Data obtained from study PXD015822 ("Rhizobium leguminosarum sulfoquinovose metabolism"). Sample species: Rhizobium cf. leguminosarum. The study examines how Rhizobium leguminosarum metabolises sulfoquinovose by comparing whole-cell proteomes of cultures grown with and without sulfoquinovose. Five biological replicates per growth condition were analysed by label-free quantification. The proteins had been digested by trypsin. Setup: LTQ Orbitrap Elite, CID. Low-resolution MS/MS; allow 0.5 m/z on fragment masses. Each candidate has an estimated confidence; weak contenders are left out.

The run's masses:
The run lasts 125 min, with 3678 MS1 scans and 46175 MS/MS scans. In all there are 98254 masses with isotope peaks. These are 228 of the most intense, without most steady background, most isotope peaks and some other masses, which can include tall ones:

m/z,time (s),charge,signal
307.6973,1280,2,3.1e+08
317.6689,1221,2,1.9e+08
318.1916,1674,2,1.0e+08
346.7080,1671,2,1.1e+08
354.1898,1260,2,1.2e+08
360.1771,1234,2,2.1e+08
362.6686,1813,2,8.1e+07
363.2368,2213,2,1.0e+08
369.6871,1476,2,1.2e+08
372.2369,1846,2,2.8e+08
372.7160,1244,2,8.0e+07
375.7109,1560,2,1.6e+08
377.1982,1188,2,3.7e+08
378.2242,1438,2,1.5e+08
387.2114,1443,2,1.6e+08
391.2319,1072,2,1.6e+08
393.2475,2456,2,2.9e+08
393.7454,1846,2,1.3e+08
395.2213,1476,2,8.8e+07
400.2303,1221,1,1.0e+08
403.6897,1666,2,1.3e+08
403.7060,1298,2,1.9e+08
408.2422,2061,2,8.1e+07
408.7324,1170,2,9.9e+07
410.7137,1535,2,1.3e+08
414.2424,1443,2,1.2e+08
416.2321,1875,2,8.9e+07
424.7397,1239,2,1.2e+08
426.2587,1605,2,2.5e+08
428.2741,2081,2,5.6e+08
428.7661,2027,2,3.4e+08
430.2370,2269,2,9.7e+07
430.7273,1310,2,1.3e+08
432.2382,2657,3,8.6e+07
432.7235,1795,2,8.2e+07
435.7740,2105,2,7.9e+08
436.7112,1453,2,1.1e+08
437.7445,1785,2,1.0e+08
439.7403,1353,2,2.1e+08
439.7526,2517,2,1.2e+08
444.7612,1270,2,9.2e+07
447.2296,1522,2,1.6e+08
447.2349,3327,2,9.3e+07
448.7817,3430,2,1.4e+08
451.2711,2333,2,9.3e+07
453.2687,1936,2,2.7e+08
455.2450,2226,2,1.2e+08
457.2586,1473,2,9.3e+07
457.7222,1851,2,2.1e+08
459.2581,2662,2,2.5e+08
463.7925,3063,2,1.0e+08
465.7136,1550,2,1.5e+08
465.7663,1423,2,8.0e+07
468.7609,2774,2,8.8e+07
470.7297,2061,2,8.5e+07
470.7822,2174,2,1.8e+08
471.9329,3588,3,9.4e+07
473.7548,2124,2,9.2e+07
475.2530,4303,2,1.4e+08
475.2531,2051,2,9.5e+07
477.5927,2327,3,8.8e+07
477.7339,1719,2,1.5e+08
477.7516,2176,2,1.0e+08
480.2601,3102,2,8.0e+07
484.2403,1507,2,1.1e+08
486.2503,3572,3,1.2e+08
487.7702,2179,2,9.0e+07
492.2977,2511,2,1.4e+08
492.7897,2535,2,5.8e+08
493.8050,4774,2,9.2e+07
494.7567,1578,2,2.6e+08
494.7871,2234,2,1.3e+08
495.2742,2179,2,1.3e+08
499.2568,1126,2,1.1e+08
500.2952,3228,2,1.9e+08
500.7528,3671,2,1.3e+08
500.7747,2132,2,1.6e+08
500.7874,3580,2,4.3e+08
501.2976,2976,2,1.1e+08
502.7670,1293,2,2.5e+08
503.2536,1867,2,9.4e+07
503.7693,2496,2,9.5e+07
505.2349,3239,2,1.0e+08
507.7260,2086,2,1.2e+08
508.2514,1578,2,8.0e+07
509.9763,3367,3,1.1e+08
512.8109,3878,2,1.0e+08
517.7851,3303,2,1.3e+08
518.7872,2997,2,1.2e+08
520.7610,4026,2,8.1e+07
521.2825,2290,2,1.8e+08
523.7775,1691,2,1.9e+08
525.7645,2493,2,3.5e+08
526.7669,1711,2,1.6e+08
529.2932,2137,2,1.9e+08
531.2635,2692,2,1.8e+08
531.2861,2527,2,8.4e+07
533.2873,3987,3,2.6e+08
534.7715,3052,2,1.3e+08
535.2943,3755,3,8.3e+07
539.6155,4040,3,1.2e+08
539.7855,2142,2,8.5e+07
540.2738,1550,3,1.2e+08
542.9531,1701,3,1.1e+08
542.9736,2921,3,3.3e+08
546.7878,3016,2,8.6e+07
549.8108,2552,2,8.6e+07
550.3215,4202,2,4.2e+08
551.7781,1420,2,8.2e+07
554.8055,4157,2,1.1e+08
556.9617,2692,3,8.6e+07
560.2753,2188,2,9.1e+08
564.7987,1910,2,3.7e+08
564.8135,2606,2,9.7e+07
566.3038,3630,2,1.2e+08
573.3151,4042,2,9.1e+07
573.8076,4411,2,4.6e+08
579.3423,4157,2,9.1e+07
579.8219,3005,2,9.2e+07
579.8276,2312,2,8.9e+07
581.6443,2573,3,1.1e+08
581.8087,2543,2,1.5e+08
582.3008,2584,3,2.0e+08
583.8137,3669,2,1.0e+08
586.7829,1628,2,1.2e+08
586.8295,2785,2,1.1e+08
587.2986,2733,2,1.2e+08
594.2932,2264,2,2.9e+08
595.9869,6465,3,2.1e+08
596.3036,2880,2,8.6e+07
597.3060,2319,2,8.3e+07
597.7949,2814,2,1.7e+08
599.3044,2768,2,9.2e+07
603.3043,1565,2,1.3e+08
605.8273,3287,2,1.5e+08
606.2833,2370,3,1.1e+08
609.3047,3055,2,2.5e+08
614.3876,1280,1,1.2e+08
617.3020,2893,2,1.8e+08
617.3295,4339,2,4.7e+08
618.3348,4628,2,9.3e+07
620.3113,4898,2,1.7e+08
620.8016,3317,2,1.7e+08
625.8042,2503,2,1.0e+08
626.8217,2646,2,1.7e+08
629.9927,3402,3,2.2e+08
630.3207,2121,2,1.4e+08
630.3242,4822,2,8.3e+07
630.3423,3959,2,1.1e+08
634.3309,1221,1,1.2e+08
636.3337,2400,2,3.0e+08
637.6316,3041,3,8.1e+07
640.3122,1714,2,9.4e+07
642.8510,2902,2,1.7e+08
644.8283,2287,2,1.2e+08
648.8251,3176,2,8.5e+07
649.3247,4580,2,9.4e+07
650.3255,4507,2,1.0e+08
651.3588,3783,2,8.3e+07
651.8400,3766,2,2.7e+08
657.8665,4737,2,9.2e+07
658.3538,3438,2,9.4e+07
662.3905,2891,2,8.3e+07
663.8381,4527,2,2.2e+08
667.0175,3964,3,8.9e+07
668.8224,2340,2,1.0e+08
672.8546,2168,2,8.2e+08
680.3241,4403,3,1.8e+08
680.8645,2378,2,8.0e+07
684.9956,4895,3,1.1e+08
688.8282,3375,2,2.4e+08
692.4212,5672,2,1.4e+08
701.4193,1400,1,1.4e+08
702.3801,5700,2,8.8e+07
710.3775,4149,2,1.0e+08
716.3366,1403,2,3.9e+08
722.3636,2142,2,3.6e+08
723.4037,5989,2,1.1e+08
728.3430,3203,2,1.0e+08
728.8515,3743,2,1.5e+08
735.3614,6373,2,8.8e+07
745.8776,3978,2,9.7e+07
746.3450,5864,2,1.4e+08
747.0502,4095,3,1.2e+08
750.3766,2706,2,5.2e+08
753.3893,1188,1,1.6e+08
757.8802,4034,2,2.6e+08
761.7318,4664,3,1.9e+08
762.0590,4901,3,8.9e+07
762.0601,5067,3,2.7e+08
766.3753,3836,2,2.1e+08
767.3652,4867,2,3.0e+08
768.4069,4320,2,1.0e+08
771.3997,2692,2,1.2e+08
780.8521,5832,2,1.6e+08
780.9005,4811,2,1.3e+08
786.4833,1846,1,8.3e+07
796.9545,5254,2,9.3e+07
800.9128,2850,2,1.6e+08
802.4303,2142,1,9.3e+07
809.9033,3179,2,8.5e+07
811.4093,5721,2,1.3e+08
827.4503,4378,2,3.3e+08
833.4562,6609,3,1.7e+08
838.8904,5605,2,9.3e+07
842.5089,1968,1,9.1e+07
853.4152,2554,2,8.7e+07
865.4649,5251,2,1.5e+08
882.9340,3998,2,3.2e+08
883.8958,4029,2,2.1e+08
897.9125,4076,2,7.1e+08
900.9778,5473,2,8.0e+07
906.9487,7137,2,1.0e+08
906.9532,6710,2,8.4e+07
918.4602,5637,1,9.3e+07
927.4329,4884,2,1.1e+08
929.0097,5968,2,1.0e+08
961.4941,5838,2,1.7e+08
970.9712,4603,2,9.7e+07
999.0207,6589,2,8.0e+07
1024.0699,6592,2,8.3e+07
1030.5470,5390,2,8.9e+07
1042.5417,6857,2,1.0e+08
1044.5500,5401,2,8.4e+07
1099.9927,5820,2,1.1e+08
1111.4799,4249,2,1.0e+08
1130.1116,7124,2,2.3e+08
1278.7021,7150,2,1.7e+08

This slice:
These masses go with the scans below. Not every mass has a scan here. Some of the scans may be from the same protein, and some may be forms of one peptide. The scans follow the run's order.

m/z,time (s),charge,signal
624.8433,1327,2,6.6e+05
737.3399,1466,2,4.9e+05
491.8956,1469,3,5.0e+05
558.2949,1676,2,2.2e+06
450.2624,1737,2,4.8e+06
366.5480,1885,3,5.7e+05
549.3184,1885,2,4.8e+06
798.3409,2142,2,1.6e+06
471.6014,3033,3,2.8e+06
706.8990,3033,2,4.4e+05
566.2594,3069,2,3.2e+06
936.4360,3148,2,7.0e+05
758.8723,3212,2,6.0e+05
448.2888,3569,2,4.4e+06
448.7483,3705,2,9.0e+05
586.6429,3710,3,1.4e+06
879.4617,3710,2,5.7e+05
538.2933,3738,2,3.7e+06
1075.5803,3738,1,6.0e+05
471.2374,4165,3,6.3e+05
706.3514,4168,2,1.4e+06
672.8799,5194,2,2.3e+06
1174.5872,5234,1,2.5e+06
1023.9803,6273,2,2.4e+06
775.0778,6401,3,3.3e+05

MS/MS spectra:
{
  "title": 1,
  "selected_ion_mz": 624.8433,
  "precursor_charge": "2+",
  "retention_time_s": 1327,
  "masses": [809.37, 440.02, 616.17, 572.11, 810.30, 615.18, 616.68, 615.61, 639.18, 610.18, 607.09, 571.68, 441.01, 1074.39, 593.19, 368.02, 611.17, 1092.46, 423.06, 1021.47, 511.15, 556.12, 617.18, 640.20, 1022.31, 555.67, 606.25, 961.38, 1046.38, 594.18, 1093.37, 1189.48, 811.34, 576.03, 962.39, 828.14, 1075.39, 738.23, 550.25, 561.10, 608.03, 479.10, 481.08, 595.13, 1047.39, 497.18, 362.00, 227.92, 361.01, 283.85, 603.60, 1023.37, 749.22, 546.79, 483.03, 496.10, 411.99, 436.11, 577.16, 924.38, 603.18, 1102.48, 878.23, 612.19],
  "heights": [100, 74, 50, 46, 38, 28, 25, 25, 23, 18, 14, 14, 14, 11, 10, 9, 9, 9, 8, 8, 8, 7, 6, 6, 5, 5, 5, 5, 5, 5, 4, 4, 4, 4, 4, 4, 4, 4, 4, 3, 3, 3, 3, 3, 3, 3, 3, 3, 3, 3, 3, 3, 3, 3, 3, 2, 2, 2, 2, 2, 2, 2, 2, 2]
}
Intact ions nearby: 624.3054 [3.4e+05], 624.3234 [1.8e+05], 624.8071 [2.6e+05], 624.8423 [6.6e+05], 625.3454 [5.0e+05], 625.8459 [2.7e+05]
Ranked matches:
1) RAPDAQPPGALR - very strong, 99%
From: Acyl-CoA/acyl-ACP dehydrogenase (HLI17_05840, A0A7Y2R1V2, Rhizobium laguerreae)
Identified fragments: 610.18 -> y6; 738.23 -> y7; 809.37 -> y8; 924.38 -> y9; 1021.47 -> y10; 1092.46 -> y11; 546.79 -> y11^2; 227.92 -> b2; 440.02 -> b4; 511.15 -> b5; 639.18 -> b6; 961.38 -> b10; 1074.39 -> b11; 496.10 -> y5-NH3; 593.19 -> y6-NH3; 423.06 -> b4-NH3; 616.17 -> p-H2O^2; 616.68 -> p-NH3^2; 441.01 -> b4+i; 594.18 -> y6-NH3+i; 611.17 -> y6+i; 640.20 -> b6+i; 810.30 -> y8+i; 1022.31 -> y10+i; 1093.37 -> y11+i

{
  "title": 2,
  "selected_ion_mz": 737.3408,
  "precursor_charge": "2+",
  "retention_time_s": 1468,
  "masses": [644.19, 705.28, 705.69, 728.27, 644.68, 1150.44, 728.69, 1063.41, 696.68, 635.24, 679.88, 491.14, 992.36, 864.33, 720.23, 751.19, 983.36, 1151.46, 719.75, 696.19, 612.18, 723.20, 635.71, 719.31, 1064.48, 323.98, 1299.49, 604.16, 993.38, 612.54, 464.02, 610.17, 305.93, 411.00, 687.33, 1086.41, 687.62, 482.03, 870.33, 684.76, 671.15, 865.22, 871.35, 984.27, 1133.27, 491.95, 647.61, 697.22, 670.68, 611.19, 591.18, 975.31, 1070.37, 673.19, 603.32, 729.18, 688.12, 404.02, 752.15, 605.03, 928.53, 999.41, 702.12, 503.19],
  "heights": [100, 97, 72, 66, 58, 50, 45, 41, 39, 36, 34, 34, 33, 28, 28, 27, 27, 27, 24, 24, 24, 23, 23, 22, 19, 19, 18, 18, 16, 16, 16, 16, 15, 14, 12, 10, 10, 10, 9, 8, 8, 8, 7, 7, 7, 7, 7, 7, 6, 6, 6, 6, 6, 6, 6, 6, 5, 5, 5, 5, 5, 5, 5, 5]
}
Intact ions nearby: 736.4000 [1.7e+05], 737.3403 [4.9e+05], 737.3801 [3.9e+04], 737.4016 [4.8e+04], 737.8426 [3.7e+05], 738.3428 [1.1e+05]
Ranked matches:
1) DAHSAQLM[+15.9949]ISNDR - very strong, 99%
From: Acyl-CoA/acyl-ACP dehydrogenase (HLI17_05840, A0A7Y2R1V2, Rhizobium laguerreae)
Identified fragments: 404.02 -> y3; 491.14 -> y4; 604.16 -> y5; 751.19 -> y6; 864.33 -> y7; 992.36 -> y8; 1063.41 -> y9; 1150.44 -> y10; 644.19 -> y11^2; 679.88 -> y12^2; 323.98 -> b3; 411.00 -> b4; 482.03 -> b5; 610.17 -> b6; 723.20 -> b7; 870.33 -> b8; 983.36 -> b9; 1070.37 -> b10; 1299.49 -> b12; 975.31 -> y8-NH3; 670.68 -> y12-H2O^2; 305.93 -> b3-H2O; 464.02 -> b5-H2O; 705.28 -> b7-H2O; 728.27 -> p-H2O^2; 491.95 -> y4+i; 605.03 -> y5+i; 611.19 -> b6+i; 752.15 -> y6+i; 865.22 -> y7+i; 984.27 -> b9+i; 993.38 -> y8+i; 1064.48 -> y9+i; 1151.46 -> y10+i

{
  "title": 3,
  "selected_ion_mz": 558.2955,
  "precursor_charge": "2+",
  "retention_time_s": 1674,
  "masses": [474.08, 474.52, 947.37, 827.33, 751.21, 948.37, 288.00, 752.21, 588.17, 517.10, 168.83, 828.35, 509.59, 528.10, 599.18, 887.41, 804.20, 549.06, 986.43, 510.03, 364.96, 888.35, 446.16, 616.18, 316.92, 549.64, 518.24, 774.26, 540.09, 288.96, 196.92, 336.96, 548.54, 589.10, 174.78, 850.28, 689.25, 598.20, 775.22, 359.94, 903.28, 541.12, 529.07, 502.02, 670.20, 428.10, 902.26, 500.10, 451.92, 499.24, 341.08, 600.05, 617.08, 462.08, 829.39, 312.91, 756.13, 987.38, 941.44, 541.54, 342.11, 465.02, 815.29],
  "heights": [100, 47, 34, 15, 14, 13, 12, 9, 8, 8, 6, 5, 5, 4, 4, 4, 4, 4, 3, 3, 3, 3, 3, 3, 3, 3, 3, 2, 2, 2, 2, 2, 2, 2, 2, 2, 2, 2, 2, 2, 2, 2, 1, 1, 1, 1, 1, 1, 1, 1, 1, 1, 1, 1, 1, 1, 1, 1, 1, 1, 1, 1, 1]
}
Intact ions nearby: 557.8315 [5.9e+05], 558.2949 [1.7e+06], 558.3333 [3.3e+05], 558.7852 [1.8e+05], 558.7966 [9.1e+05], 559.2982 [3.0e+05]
Ranked matches: no confident match

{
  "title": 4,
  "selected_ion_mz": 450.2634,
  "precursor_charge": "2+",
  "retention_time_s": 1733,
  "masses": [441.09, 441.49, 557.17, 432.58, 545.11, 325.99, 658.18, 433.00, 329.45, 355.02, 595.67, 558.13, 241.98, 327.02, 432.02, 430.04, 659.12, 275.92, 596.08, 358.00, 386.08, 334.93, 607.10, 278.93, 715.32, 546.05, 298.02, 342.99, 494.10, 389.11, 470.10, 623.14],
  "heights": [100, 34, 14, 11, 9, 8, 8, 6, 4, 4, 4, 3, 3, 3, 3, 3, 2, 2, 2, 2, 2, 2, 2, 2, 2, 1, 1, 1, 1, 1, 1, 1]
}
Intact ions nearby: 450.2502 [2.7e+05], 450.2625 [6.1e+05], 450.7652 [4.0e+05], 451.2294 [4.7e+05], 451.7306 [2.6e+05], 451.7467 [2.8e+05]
Ranked matches:
1) QLTPALEK - moderate, 65%
From: Thioredoxin (trxA, A0A7Y2R1Z2, Rhizobium laguerreae), if the peptide is right
Identified fragments: 275.92 -> y2; 557.17 -> y5; 658.18 -> y6; 386.08 -> y7^2; 241.98 -> b2; 325.99 -> b3-NH3; 441.09 -> p-H2O^2; 558.13 -> y5+i; 659.12 -> y6+i

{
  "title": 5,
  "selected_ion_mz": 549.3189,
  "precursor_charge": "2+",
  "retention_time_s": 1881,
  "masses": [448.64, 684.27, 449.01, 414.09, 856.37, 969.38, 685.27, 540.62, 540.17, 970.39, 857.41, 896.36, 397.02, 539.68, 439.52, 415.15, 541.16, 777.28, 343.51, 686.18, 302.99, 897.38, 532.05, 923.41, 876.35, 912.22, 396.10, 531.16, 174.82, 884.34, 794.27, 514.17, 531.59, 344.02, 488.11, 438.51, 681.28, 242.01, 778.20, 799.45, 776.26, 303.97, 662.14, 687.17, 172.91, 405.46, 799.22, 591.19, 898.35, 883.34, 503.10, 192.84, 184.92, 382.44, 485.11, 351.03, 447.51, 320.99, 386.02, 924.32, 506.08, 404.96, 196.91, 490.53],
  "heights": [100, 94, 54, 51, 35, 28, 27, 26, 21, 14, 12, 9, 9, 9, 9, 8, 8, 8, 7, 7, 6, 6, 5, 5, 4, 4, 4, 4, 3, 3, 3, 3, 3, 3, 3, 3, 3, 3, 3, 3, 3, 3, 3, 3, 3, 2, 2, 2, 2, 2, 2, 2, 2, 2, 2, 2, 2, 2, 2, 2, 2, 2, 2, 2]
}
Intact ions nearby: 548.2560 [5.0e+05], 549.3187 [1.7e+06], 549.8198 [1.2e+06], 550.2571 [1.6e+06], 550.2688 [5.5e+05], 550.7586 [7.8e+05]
Ranked matches:
1) KLGDPVALER - very strong, 99%
From: a variant or close relative of Thioredoxin (trxA, A0A7Y2R1Z2, Rhizobium laguerreae)
Identified fragments: 488.11 -> y4; 684.27 -> y6; 799.45 -> y7; 856.37 -> y8; 969.38 -> y9; 242.01 -> b2; 414.09 -> b4; 681.28 -> b7; 794.27 -> b8; 923.41 -> b9; 396.10 -> b4-H2O; 397.02 -> b4-NH3; 776.26 -> b8-H2O; 777.28 -> b8-NH3; 540.17 -> p-H2O^2; 415.15 -> b4+i; 685.27 -> y6+i; 778.20 -> b8-NH3+i; 857.41 -> y8+i; 924.32 -> b9+i; 970.39 -> y9+i

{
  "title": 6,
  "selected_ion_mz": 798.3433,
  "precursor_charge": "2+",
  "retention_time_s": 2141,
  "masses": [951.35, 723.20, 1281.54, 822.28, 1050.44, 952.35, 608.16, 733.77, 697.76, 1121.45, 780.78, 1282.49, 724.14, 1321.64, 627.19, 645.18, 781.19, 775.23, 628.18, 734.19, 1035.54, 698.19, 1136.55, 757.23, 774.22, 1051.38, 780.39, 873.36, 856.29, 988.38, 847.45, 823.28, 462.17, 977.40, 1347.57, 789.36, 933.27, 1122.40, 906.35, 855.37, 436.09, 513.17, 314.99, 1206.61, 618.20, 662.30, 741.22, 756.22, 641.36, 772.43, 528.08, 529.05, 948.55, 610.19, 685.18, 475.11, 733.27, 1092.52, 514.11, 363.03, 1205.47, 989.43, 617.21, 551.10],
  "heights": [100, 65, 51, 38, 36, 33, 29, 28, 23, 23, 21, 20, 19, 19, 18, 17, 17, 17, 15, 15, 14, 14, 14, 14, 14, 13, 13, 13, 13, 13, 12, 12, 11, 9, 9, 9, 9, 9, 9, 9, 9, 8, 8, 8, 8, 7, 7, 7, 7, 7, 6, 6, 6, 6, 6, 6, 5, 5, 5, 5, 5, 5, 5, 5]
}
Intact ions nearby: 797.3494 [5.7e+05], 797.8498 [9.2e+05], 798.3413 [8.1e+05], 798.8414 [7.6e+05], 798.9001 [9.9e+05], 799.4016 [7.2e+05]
Ranked matches:
1) NSIC[+57.0215]AVEVDGDTC[+57.0215]R - very strong, 99%
From: Acyl-CoA/acyl-ACP dehydrogenase (HLI17_05840, A0A7Y2R1V2, Rhizobium laguerreae)
Identified fragments: 436.09 -> y3; 551.10 -> y4; 608.16 -> y5; 723.20 -> y6; 822.28 -> y7; 951.35 -> y8; 1050.44 -> y9; 1121.45 -> y10; 1281.54 -> y11; 641.36 -> y11^2; 697.76 -> y12^2; 741.22 -> y13^2; 314.99 -> b3; 475.11 -> b4; 645.18 -> b6; 774.22 -> b7; 873.36 -> b8; 988.38 -> b9; 933.27 -> y8-H2O; 528.08 -> b5-H2O; 627.19 -> b6-H2O; 756.22 -> b7-H2O; 757.23 -> b7-NH3; 855.37 -> b8-H2O; 856.29 -> b8-NH3; 617.21 -> a6; 789.36 -> p-H2O^2; 724.14 -> y6+i; 823.28 -> y7+i; 952.35 -> y8+i; 989.43 -> b9+i; 1051.38 -> y9+i; 1122.40 -> y10+i; 1282.49 -> y11+i

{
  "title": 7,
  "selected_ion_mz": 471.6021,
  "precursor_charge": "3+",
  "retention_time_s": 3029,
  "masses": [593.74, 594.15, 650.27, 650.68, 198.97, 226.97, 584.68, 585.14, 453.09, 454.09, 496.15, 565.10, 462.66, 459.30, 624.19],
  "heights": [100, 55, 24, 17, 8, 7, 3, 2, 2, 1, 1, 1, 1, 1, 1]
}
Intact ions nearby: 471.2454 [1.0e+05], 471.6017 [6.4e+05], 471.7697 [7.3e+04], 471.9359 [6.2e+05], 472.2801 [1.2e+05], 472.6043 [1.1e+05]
Ranked matches:
1) ILGNTSSMLLVHK - strong, 90%
From: Acyl-CoA/acyl-ACP dehydrogenase (HLI17_05840, A0A7Y2R1V2, Rhizobium laguerreae)
Identified fragments: 593.74 -> y11^2; 650.27 -> y12^2; 226.97 -> b2; 584.68 -> y11-H2O^2

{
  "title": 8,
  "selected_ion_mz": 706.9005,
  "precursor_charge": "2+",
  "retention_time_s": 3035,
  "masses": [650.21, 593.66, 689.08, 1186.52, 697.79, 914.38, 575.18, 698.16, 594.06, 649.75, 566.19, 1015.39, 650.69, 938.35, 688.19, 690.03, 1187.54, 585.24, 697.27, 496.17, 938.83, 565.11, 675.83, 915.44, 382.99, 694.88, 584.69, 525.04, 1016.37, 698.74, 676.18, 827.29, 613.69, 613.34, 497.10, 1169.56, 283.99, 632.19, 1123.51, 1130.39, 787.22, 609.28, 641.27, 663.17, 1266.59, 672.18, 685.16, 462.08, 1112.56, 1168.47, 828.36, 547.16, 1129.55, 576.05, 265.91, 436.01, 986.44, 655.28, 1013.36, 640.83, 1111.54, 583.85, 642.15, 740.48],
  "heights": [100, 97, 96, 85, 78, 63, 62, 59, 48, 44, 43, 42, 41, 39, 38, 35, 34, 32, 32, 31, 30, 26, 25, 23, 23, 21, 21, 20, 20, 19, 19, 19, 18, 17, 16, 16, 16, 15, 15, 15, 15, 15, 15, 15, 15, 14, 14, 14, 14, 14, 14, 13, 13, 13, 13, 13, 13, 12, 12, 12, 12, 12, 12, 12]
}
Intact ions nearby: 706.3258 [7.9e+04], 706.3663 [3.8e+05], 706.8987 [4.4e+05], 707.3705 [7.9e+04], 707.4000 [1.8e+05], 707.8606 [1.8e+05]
Ranked matches:
1) ILGNTSSMLLVHK - very strong, 99%
From: Acyl-CoA/acyl-ACP dehydrogenase (HLI17_05840, A0A7Y2R1V2, Rhizobium laguerreae)
Identified fragments: 382.99 -> y3; 496.17 -> y4; 609.28 -> y5; 827.29 -> y7; 914.38 -> y8; 1015.39 -> y9; 1186.52 -> y11; 593.66 -> y11^2; 650.21 -> y12^2; 1266.59 -> b12; 1168.47 -> y11-H2O; 655.28 -> b7-H2O; 787.22 -> b8-NH3; 1013.36 -> b10-NH3; 1111.54 -> b11-H2O; 283.99 -> y2 or b3; 1129.55 -> y10 or b11; 697.79 -> p-H2O^2; 915.44 -> y8+i; 1016.37 -> y9+i; 1187.54 -> y11+i

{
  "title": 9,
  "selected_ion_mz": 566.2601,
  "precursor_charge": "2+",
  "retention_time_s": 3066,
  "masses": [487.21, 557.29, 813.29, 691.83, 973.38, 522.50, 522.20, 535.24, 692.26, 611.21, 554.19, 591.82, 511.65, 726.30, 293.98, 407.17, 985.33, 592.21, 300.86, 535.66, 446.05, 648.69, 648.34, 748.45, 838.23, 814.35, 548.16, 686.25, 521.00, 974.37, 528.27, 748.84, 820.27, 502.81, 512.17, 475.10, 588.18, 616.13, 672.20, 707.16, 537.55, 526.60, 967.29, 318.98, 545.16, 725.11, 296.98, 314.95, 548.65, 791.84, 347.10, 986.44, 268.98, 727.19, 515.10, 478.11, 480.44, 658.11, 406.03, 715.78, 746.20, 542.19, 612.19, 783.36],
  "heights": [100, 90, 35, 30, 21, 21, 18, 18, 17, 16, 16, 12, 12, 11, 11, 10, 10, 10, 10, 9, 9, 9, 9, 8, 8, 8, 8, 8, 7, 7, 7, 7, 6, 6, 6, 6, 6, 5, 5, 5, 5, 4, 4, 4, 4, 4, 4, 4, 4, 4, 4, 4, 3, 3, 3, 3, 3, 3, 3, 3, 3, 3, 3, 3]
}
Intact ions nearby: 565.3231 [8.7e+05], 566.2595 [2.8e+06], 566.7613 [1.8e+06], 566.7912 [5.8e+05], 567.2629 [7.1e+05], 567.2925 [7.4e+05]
Ranked matches:
1) GTC[+57.0215]SDGFLFK - very strong, 99%
From: Acyl-CoA/acyl-ACP dehydrogenase (HLI17_05840, A0A7Y2R1V2, Rhizobium laguerreae)
Identified fragments: 293.98 -> y2; 407.17 -> y3; 554.19 -> y4; 611.21 -> y5; 726.30 -> y6; 813.29 -> y7; 973.38 -> y8; 487.21 -> y8^2; 318.98 -> b3; 406.03 -> b4; 521.00 -> b5; 725.11 -> b7; 838.23 -> b8; 985.33 -> b9; 300.86 -> b3-H2O; 707.16 -> b7-H2O; 820.27 -> b8-H2O; 967.29 -> b9-H2O; 557.29 -> p-H2O^2; 612.19 -> y5+i; 727.19 -> y6+i; 814.35 -> y7+i; 974.37 -> y8+i; 986.44 -> b9+i

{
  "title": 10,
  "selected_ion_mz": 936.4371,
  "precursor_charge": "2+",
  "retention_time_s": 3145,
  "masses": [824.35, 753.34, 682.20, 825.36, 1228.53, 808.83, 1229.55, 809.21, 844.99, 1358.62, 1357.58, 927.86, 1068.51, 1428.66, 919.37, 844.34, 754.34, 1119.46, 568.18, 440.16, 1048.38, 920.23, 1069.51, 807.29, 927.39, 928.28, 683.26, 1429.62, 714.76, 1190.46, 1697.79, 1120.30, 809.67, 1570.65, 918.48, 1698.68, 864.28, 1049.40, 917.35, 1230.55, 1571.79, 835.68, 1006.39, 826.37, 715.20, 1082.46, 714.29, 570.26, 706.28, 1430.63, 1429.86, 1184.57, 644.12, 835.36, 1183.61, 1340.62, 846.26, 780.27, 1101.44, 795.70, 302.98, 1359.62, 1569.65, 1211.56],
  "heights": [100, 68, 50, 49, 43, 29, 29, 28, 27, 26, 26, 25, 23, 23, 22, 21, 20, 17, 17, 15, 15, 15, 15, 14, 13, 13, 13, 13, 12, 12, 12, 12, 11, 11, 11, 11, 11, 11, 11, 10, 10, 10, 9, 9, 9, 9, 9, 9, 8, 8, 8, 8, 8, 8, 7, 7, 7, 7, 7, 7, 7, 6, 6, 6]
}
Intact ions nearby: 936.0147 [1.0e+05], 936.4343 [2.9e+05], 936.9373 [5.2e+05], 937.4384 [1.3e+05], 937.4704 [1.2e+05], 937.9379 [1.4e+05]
Ranked matches:
1) ALAGMAEC[+57.0215]MIAANQHQR - moderate, 65%
2) AIAGMAEC[+57.0215]MIAANQHQR - very weak, 30%
From: a variant or close relative of Thioredoxin (trxA, A0A7Y2R1Z2, Rhizobium laguerreae)
Identified fragments (best match): 302.98 -> y2; 440.16 -> y3; 568.18 -> y4; 682.20 -> y5; 753.34 -> y6; 824.35 -> y7; 1068.51 -> y9; 1228.53 -> y10; 1357.58 -> y11; 1428.66 -> y12; 714.76 -> y12^2; 780.27 -> y13^2; 808.83 -> y14^2; 844.34 -> y15^2; 644.12 -> b7; 1048.38 -> b10; 1119.46 -> b11; 1190.46 -> b12; 1569.65 -> b15; 1697.79 -> b16; 807.29 -> y7-NH3; 1211.56 -> y10-NH3; 1340.62 -> y11-NH3; 835.36 -> y15-H2O^2; 917.35 -> b9-H2O; 1101.44 -> b11-H2O; 927.39 -> p-H2O^2; 683.26 -> y5+i; 754.34 -> y6+i; 825.36 -> y7+i; 1049.40 -> b10+i; 1069.51 -> y9+i; 1120.30 -> b11+i; 1229.55 -> y10+i; 1358.62 -> y11+i; 1429.62 -> y12+i; 1698.68 -> b16+i

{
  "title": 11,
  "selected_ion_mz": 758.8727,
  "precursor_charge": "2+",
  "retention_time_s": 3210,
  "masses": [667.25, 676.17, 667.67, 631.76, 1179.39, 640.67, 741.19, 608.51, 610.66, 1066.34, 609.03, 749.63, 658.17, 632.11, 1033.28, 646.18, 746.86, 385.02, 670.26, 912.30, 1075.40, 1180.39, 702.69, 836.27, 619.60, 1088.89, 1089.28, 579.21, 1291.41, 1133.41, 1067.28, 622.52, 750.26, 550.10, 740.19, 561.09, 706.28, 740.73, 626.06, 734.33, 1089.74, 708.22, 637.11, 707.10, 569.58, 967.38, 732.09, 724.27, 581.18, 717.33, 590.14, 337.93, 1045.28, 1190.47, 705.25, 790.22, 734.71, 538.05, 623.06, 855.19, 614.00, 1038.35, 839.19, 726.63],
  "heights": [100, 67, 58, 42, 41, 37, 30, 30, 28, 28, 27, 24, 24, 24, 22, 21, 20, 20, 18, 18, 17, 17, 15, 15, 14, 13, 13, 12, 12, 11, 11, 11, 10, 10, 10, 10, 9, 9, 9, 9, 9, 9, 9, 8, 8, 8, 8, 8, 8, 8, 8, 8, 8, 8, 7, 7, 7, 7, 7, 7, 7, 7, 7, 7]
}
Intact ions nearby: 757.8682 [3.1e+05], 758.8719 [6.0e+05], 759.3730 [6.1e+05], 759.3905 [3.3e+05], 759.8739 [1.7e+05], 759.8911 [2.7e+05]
Ranked matches:
1) AHAQAASSDQVLTAF - very strong, 99%
From: Acyl-CoA/acyl-ACP dehydrogenase (HLI17_05840, A0A7Y2R1V2, Rhizobium laguerreae)
Identified fragments: 337.93 -> y3; 637.11 -> b7; 724.27 -> b8; 839.19 -> b9; 1066.34 -> b11; 1179.39 -> b12; 640.67 -> b13^2; 706.28 -> b8-H2O; 550.10 -> b6 or y5; 967.38 -> y9 or b10; 1067.28 -> b11+i; 1180.39 -> b12+i

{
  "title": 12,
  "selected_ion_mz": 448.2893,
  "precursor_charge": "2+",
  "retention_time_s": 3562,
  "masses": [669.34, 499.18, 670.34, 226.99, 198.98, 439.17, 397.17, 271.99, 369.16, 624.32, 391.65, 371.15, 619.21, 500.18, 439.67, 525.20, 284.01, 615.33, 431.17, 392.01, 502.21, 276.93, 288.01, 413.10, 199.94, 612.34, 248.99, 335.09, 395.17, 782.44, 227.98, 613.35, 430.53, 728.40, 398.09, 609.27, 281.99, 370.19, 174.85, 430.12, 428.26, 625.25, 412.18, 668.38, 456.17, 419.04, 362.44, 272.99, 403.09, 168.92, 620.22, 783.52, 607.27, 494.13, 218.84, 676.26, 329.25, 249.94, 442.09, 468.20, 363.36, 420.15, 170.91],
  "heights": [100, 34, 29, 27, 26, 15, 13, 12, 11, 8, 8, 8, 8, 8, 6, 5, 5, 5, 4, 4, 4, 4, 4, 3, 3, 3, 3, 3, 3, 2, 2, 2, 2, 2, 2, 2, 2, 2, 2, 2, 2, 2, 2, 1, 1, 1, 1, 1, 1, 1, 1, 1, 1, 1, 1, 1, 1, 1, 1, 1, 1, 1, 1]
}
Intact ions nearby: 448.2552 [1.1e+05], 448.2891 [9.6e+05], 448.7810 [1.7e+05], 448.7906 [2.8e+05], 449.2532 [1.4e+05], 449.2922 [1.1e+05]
Ranked matches:
1) LLGIQVPR - very strong, 99%
From: Acyl-CoA/acyl-ACP dehydrogenase (HLI17_05840, A0A7Y2R1V2, Rhizobium laguerreae)
Identified fragments: 271.99 -> y2; 371.15 -> y3; 499.18 -> y4; 612.34 -> y5; 669.34 -> y6; 335.09 -> y6^2; 782.44 -> y7; 391.65 -> y7^2; 226.99 -> b2; 284.01 -> b3; 397.17 -> b4; 525.20 -> b5; 624.32 -> b6; 198.98 -> a2; 369.16 -> a4; 439.17 -> p-H2O^2; 398.09 -> b4+i; 500.18 -> y4+i; 625.25 -> b6+i; 670.34 -> y6+i; 783.52 -> y7+i

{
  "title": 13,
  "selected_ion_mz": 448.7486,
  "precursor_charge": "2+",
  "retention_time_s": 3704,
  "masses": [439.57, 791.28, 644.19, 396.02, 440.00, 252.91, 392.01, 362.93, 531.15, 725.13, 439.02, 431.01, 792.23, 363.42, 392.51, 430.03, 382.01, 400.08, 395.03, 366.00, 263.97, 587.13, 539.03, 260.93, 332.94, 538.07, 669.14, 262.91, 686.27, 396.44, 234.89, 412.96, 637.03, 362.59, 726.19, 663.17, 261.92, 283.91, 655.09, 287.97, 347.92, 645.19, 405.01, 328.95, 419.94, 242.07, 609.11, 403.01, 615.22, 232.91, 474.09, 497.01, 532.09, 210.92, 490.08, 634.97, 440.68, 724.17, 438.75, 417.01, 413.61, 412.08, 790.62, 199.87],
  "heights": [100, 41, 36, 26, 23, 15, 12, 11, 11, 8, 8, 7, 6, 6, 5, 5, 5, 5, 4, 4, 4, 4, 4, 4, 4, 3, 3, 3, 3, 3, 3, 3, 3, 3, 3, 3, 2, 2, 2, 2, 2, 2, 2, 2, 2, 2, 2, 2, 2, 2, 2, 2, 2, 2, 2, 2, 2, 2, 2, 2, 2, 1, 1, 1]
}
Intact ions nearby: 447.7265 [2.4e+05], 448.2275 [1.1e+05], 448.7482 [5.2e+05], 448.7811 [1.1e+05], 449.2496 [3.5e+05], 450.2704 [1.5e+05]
Ranked matches:
1) KLSAMLFS - strong, 90%
From: Thioredoxin (trxA, A0A7Y2R1Z2, Rhizobium laguerreae)
Identified fragments: 252.91 -> y2; 366.00 -> y3; 655.09 -> y6; 242.07 -> b2; 400.08 -> b4; 531.15 -> b5; 644.19 -> b6; 791.28 -> b7; 396.02 -> b7^2; 382.01 -> b4-H2O; 439.57 -> p-H2O^2; 532.09 -> b5+i; 645.19 -> b6+i; 792.23 -> b7+i

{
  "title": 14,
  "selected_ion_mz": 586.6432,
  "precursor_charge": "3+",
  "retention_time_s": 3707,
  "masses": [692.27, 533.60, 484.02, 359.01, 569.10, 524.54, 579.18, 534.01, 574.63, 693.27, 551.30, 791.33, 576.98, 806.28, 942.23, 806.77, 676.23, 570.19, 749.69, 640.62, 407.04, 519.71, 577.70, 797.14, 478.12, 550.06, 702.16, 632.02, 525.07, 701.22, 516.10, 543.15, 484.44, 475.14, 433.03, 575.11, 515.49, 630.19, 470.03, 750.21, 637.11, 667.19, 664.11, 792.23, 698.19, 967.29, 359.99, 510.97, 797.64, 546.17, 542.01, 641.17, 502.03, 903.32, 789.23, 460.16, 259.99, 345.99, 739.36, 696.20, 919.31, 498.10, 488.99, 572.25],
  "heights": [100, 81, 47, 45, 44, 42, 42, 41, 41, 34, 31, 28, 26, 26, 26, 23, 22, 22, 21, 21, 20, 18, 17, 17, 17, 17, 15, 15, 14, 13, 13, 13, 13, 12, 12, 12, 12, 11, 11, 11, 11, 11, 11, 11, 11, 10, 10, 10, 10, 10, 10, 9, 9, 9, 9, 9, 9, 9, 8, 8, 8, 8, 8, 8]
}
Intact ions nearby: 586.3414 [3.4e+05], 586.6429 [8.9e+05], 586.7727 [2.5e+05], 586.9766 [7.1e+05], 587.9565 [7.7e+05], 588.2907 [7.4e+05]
Ranked matches:
1) AHAQAASSDQVLTAFLK - very strong, 99%
From: Acyl-CoA/acyl-ACP dehydrogenase (HLI17_05840, A0A7Y2R1V2, Rhizobium laguerreae)
Identified fragments: 259.99 -> y2; 407.04 -> y3; 478.12 -> y4; 579.18 -> y5; 692.27 -> y6; 791.33 -> y7; 919.31 -> y8; 550.06 -> b6; 637.11 -> b7; 967.29 -> b10; 484.02 -> b10^2; 533.60 -> b11^2; 641.17 -> b13^2; 749.69 -> b15^2; 806.28 -> b16^2; 696.20 -> a8; 460.16 -> y8^2 or y4-H2O; 676.23 -> b14^2 or y13^2; 693.27 -> y6+i; 792.23 -> y7+i

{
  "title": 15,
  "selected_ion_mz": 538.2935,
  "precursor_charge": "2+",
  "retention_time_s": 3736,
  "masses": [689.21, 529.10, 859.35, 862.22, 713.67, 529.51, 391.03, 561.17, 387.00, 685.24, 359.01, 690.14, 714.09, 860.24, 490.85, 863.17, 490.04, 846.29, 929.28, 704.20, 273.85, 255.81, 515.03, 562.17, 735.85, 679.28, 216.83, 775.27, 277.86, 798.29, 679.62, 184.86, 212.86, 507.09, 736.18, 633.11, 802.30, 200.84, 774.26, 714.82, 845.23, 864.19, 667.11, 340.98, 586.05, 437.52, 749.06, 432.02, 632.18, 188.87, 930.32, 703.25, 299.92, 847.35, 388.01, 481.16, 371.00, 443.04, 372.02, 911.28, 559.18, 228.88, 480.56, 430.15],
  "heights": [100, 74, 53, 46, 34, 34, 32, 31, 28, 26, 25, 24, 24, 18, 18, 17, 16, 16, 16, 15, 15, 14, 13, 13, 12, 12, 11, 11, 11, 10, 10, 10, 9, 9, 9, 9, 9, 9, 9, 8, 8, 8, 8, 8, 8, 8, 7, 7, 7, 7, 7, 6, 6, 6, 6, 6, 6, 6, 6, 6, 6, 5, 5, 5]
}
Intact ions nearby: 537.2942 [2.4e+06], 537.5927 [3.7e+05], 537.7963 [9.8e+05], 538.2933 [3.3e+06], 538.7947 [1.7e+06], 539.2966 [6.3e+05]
Ranked matches:
1) DTGIQAVLMK - very strong, 99%
From: Thioredoxin (trxA, A0A7Y2R1Z2, Rhizobium laguerreae)
Identified fragments: 277.86 -> y2; 391.03 -> y3; 490.04 -> y4; 561.17 -> y5; 689.21 -> y6; 802.30 -> y7; 859.35 -> y8; 430.15 -> y8^2; 480.56 -> y9^2; 216.83 -> b2; 273.85 -> b3; 387.00 -> b4; 515.03 -> b5; 586.05 -> b6; 685.24 -> b7; 798.29 -> b8; 929.28 -> b9; 667.11 -> b7-H2O; 911.28 -> b9-H2O; 188.87 -> a2; 359.01 -> a4; 529.10 -> p-H2O^2; 388.01 -> b4+i; 562.17 -> y5+i; 690.14 -> y6+i; 860.24 -> y8+i; 930.32 -> b9+i

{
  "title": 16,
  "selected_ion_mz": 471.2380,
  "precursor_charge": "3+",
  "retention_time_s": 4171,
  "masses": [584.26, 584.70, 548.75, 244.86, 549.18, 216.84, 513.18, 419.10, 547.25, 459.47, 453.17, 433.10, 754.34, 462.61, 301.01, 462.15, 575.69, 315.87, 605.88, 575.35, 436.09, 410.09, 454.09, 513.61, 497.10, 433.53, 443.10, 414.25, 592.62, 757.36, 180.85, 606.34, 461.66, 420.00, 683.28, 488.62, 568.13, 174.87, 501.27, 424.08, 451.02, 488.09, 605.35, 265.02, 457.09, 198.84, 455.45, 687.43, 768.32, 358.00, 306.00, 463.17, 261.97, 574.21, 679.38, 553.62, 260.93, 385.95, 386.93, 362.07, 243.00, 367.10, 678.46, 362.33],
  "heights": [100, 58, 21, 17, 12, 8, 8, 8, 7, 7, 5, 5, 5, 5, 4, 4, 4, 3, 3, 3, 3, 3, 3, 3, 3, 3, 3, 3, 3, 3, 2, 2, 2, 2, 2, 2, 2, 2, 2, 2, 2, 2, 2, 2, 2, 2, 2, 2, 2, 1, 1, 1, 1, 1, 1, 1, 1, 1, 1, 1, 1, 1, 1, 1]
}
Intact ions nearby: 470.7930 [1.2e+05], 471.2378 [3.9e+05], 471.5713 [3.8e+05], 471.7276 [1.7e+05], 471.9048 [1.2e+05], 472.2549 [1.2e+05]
Ranked matches:
1) DEAADHLLQIMR - very strong, 99%
From: Thioredoxin (trxA, A0A7Y2R1Z2, Rhizobium laguerreae)
Identified fragments: 419.10 -> y3; 547.25 -> y4; 513.18 -> y8^2; 548.75 -> y9^2; 584.26 -> y10^2; 244.86 -> b2; 315.87 -> b3; 497.10 -> b9^2; 216.84 -> a2; 420.00 -> y3+i

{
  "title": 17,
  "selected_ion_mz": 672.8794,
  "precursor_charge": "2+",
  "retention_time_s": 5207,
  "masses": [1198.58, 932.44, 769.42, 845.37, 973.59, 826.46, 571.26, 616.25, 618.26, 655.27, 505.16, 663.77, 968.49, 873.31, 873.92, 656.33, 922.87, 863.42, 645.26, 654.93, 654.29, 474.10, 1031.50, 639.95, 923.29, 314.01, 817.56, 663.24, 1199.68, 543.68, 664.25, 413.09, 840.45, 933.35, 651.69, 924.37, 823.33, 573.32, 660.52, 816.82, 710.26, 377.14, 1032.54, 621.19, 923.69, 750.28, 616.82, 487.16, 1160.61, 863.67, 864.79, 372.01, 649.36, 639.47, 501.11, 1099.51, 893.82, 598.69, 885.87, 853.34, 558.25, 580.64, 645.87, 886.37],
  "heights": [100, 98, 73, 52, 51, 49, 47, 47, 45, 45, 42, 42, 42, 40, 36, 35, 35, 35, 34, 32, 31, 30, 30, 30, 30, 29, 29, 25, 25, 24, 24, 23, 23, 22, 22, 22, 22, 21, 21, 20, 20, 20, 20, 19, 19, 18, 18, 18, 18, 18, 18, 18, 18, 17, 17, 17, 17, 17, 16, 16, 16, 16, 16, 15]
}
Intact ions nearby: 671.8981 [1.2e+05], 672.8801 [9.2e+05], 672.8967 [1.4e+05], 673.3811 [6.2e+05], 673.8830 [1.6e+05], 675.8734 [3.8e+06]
Ranked matches:
1) LAEVSNLLQMVK - very strong, 99%
From: Acyl-CoA/acyl-ACP dehydrogenase (HLI17_05840, A0A7Y2R1V2, Rhizobium laguerreae)
Identified fragments: 377.14 -> y3; 505.16 -> y4; 618.26 -> y5; 845.37 -> y7; 932.44 -> y8; 1031.50 -> y9; 1160.61 -> y10; 616.25 -> y11^2; 314.01 -> b3; 413.09 -> b4; 840.45 -> b8; 968.49 -> b9; 1099.51 -> b10; 1198.58 -> b11; 487.16 -> y4-H2O; 710.26 -> b7-NH3; 823.33 -> b8-NH3; 663.77 -> p-H2O^2; 933.35 -> y8+i; 1032.54 -> y9+i; 1199.68 -> b11+i

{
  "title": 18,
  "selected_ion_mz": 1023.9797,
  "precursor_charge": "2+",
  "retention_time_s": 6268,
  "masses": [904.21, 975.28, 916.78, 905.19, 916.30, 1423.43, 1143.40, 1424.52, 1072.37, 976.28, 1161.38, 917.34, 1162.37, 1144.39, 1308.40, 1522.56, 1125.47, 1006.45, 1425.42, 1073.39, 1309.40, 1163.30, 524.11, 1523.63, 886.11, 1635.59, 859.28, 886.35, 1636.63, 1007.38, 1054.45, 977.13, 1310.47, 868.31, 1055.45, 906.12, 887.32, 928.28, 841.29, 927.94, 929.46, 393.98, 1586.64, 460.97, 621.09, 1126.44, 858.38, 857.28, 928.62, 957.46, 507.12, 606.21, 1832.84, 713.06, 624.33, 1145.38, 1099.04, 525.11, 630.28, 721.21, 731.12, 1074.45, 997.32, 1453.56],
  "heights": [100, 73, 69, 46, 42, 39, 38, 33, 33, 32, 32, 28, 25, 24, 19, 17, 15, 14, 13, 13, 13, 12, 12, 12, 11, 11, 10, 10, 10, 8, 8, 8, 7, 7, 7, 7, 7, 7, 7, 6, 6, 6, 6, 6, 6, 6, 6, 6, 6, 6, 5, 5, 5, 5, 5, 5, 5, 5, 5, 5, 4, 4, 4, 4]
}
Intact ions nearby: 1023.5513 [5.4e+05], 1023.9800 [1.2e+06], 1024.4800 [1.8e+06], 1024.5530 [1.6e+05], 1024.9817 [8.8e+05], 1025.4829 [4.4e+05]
Ranked matches:
1) SQPVLVDFWAPWC[+57.0215]GPC[+57.0215]K - very strong, 99%
From: Thioredoxin (trxA, A0A7Y2R1Z2, Rhizobium laguerreae)
Identified fragments: 460.97 -> y4; 621.09 -> y5; 904.21 -> y7; 975.28 -> y8; 1161.38 -> y9; 1308.40 -> y10; 1423.43 -> y11; 1522.56 -> y12; 1635.59 -> y13; 916.78 -> y15^2; 525.11 -> b5; 624.33 -> b6; 886.35 -> b8; 1072.37 -> b9; 1143.40 -> b10; 1586.64 -> b13; 393.98 -> b4-H2O; 507.12 -> b5-H2O; 606.21 -> b6-H2O; 721.21 -> b7-H2O; 868.31 -> b8-H2O; 1054.45 -> b9-H2O; 1125.47 -> b10-H2O; 858.38 -> a8; 859.28 -> y14-H2O^2 or y14-NH3^2; 887.32 -> b8+i; 905.19 -> y7+i; 976.28 -> y8+i; 1073.39 -> b9+i; 1144.39 -> b10+i; 1162.37 -> y9+i; 1309.40 -> y10+i; 1424.52 -> y11+i; 1523.63 -> y12+i; 1636.63 -> y13+i

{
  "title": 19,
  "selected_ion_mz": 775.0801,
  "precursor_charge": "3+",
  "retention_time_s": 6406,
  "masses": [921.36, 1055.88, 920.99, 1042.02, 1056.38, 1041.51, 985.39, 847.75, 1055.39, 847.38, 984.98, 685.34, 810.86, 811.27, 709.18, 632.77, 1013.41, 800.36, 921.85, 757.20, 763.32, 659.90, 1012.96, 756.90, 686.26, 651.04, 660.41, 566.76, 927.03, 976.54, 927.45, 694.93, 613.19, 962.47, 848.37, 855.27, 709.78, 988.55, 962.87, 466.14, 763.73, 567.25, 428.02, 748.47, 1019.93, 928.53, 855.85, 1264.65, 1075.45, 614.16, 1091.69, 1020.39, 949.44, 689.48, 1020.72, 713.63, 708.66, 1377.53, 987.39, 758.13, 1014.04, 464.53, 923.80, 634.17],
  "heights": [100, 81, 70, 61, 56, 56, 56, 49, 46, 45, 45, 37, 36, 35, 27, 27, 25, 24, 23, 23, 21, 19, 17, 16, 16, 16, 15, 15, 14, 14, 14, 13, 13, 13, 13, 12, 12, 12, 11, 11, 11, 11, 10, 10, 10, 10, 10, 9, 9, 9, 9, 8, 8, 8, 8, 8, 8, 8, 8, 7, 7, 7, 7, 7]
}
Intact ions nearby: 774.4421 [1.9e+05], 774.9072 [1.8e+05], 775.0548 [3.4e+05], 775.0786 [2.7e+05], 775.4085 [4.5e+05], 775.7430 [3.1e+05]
Ranked matches:
1) QLLQFFEVWGFKDPATVAAR - very strong, 99%
From: Thioredoxin (trxA, A0A7Y2R1Z2, Rhizobium laguerreae)
Identified fragments: 685.34 -> y7; 800.36 -> y8; 566.76 -> y11^2; 659.90 -> y12^2; 709.78 -> y13^2; 847.75 -> y15^2; 921.36 -> y16^2; 985.39 -> y17^2; 1042.02 -> y18^2; 694.93 -> y18^3; 987.39 -> b8-H2O; 988.55 -> b8-NH3; 689.48 -> b11-H2O^2; 810.86 -> b13-H2O^2; 1075.45 -> y10 or b19^2; 686.26 -> y7+i

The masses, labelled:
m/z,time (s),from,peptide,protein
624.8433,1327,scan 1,RAPDAQPPGALR,Acyl-CoA/acyl-ACP dehydrogenase (A0A7Y2R1V2)
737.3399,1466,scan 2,DAHSAQLM[+15.9949]ISNDR,Acyl-CoA/acyl-ACP dehydrogenase (A0A7Y2R1V2)
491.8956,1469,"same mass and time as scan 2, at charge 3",DAHSAQLM[+15.9949]ISNDR,Acyl-CoA/acyl-ACP dehydrogenase (A0A7Y2R1V2)
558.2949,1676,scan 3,not assigned,-
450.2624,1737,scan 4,QLTPALEK (uncertain),"trxA, if the peptide is right"
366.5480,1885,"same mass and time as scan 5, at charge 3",KLGDPVALER,a variant or close relative of trxA
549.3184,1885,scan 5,KLGDPVALER,a variant or close relative of trxA
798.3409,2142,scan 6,NSIC[+57.0215]AVEVDGDTC[+57.0215]R,Acyl-CoA/acyl-ACP dehydrogenase (A0A7Y2R1V2)
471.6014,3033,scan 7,ILGNTSSMLLVHK,Acyl-CoA/acyl-ACP dehydrogenase (A0A7Y2R1V2)
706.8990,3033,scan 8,ILGNTSSMLLVHK,Acyl-CoA/acyl-ACP dehydrogenase (A0A7Y2R1V2)
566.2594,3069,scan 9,GTC[+57.0215]SDGFLFK,Acyl-CoA/acyl-ACP dehydrogenase (A0A7Y2R1V2)
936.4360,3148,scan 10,ALAGMAEC[+57.0215]MIAANQHQR (I or L uncertain),a variant or close relative of trxA
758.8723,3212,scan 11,AHAQAASSDQVLTAF,Acyl-CoA/acyl-ACP dehydrogenase (A0A7Y2R1V2)
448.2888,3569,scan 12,LLGIQVPR,Acyl-CoA/acyl-ACP dehydrogenase (A0A7Y2R1V2)
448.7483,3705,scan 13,KLSAMLFS,trxA
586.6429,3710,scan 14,AHAQAASSDQVLTAFLK,Acyl-CoA/acyl-ACP dehydrogenase (A0A7Y2R1V2)
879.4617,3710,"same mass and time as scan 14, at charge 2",AHAQAASSDQVLTAFLK,Acyl-CoA/acyl-ACP dehydrogenase (A0A7Y2R1V2)
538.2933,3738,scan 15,DTGIQAVLMK,trxA
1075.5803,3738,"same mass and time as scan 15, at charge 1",DTGIQAVLMK,trxA
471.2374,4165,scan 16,DEAADHLLQIMR,trxA
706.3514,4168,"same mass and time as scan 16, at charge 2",DEAADHLLQIMR,trxA
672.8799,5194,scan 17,LAEVSNLLQMVK,Acyl-CoA/acyl-ACP dehydrogenase (A0A7Y2R1V2)
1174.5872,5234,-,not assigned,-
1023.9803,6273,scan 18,SQPVLVDFWAPWC[+57.0215]GPC[+57.0215]K,trxA
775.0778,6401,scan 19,QLLQFFEVWGFKDPATVAAR,trxA

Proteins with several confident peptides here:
- Scans 1, 2, 6, 7, 8, 9, 11, 12, 14 and 17: 9 peptides of Acyl-CoA/acyl-ACP dehydrogenase (HLI17_05840, A0A7Y2R1V2, Rhizobium laguerreae). These scans cover residues 49-56, 135-148, 171-187, 205-214, 268-291 and 361-386 of its 393 residues.
- Scans 5, 10, 13, 15, 16, 18 and 19: 7 peptides of Thioredoxin (trxA, A0A7Y2R1Z2, Rhizobium laguerreae) or of its close relatives. Scan 4 may belong here too.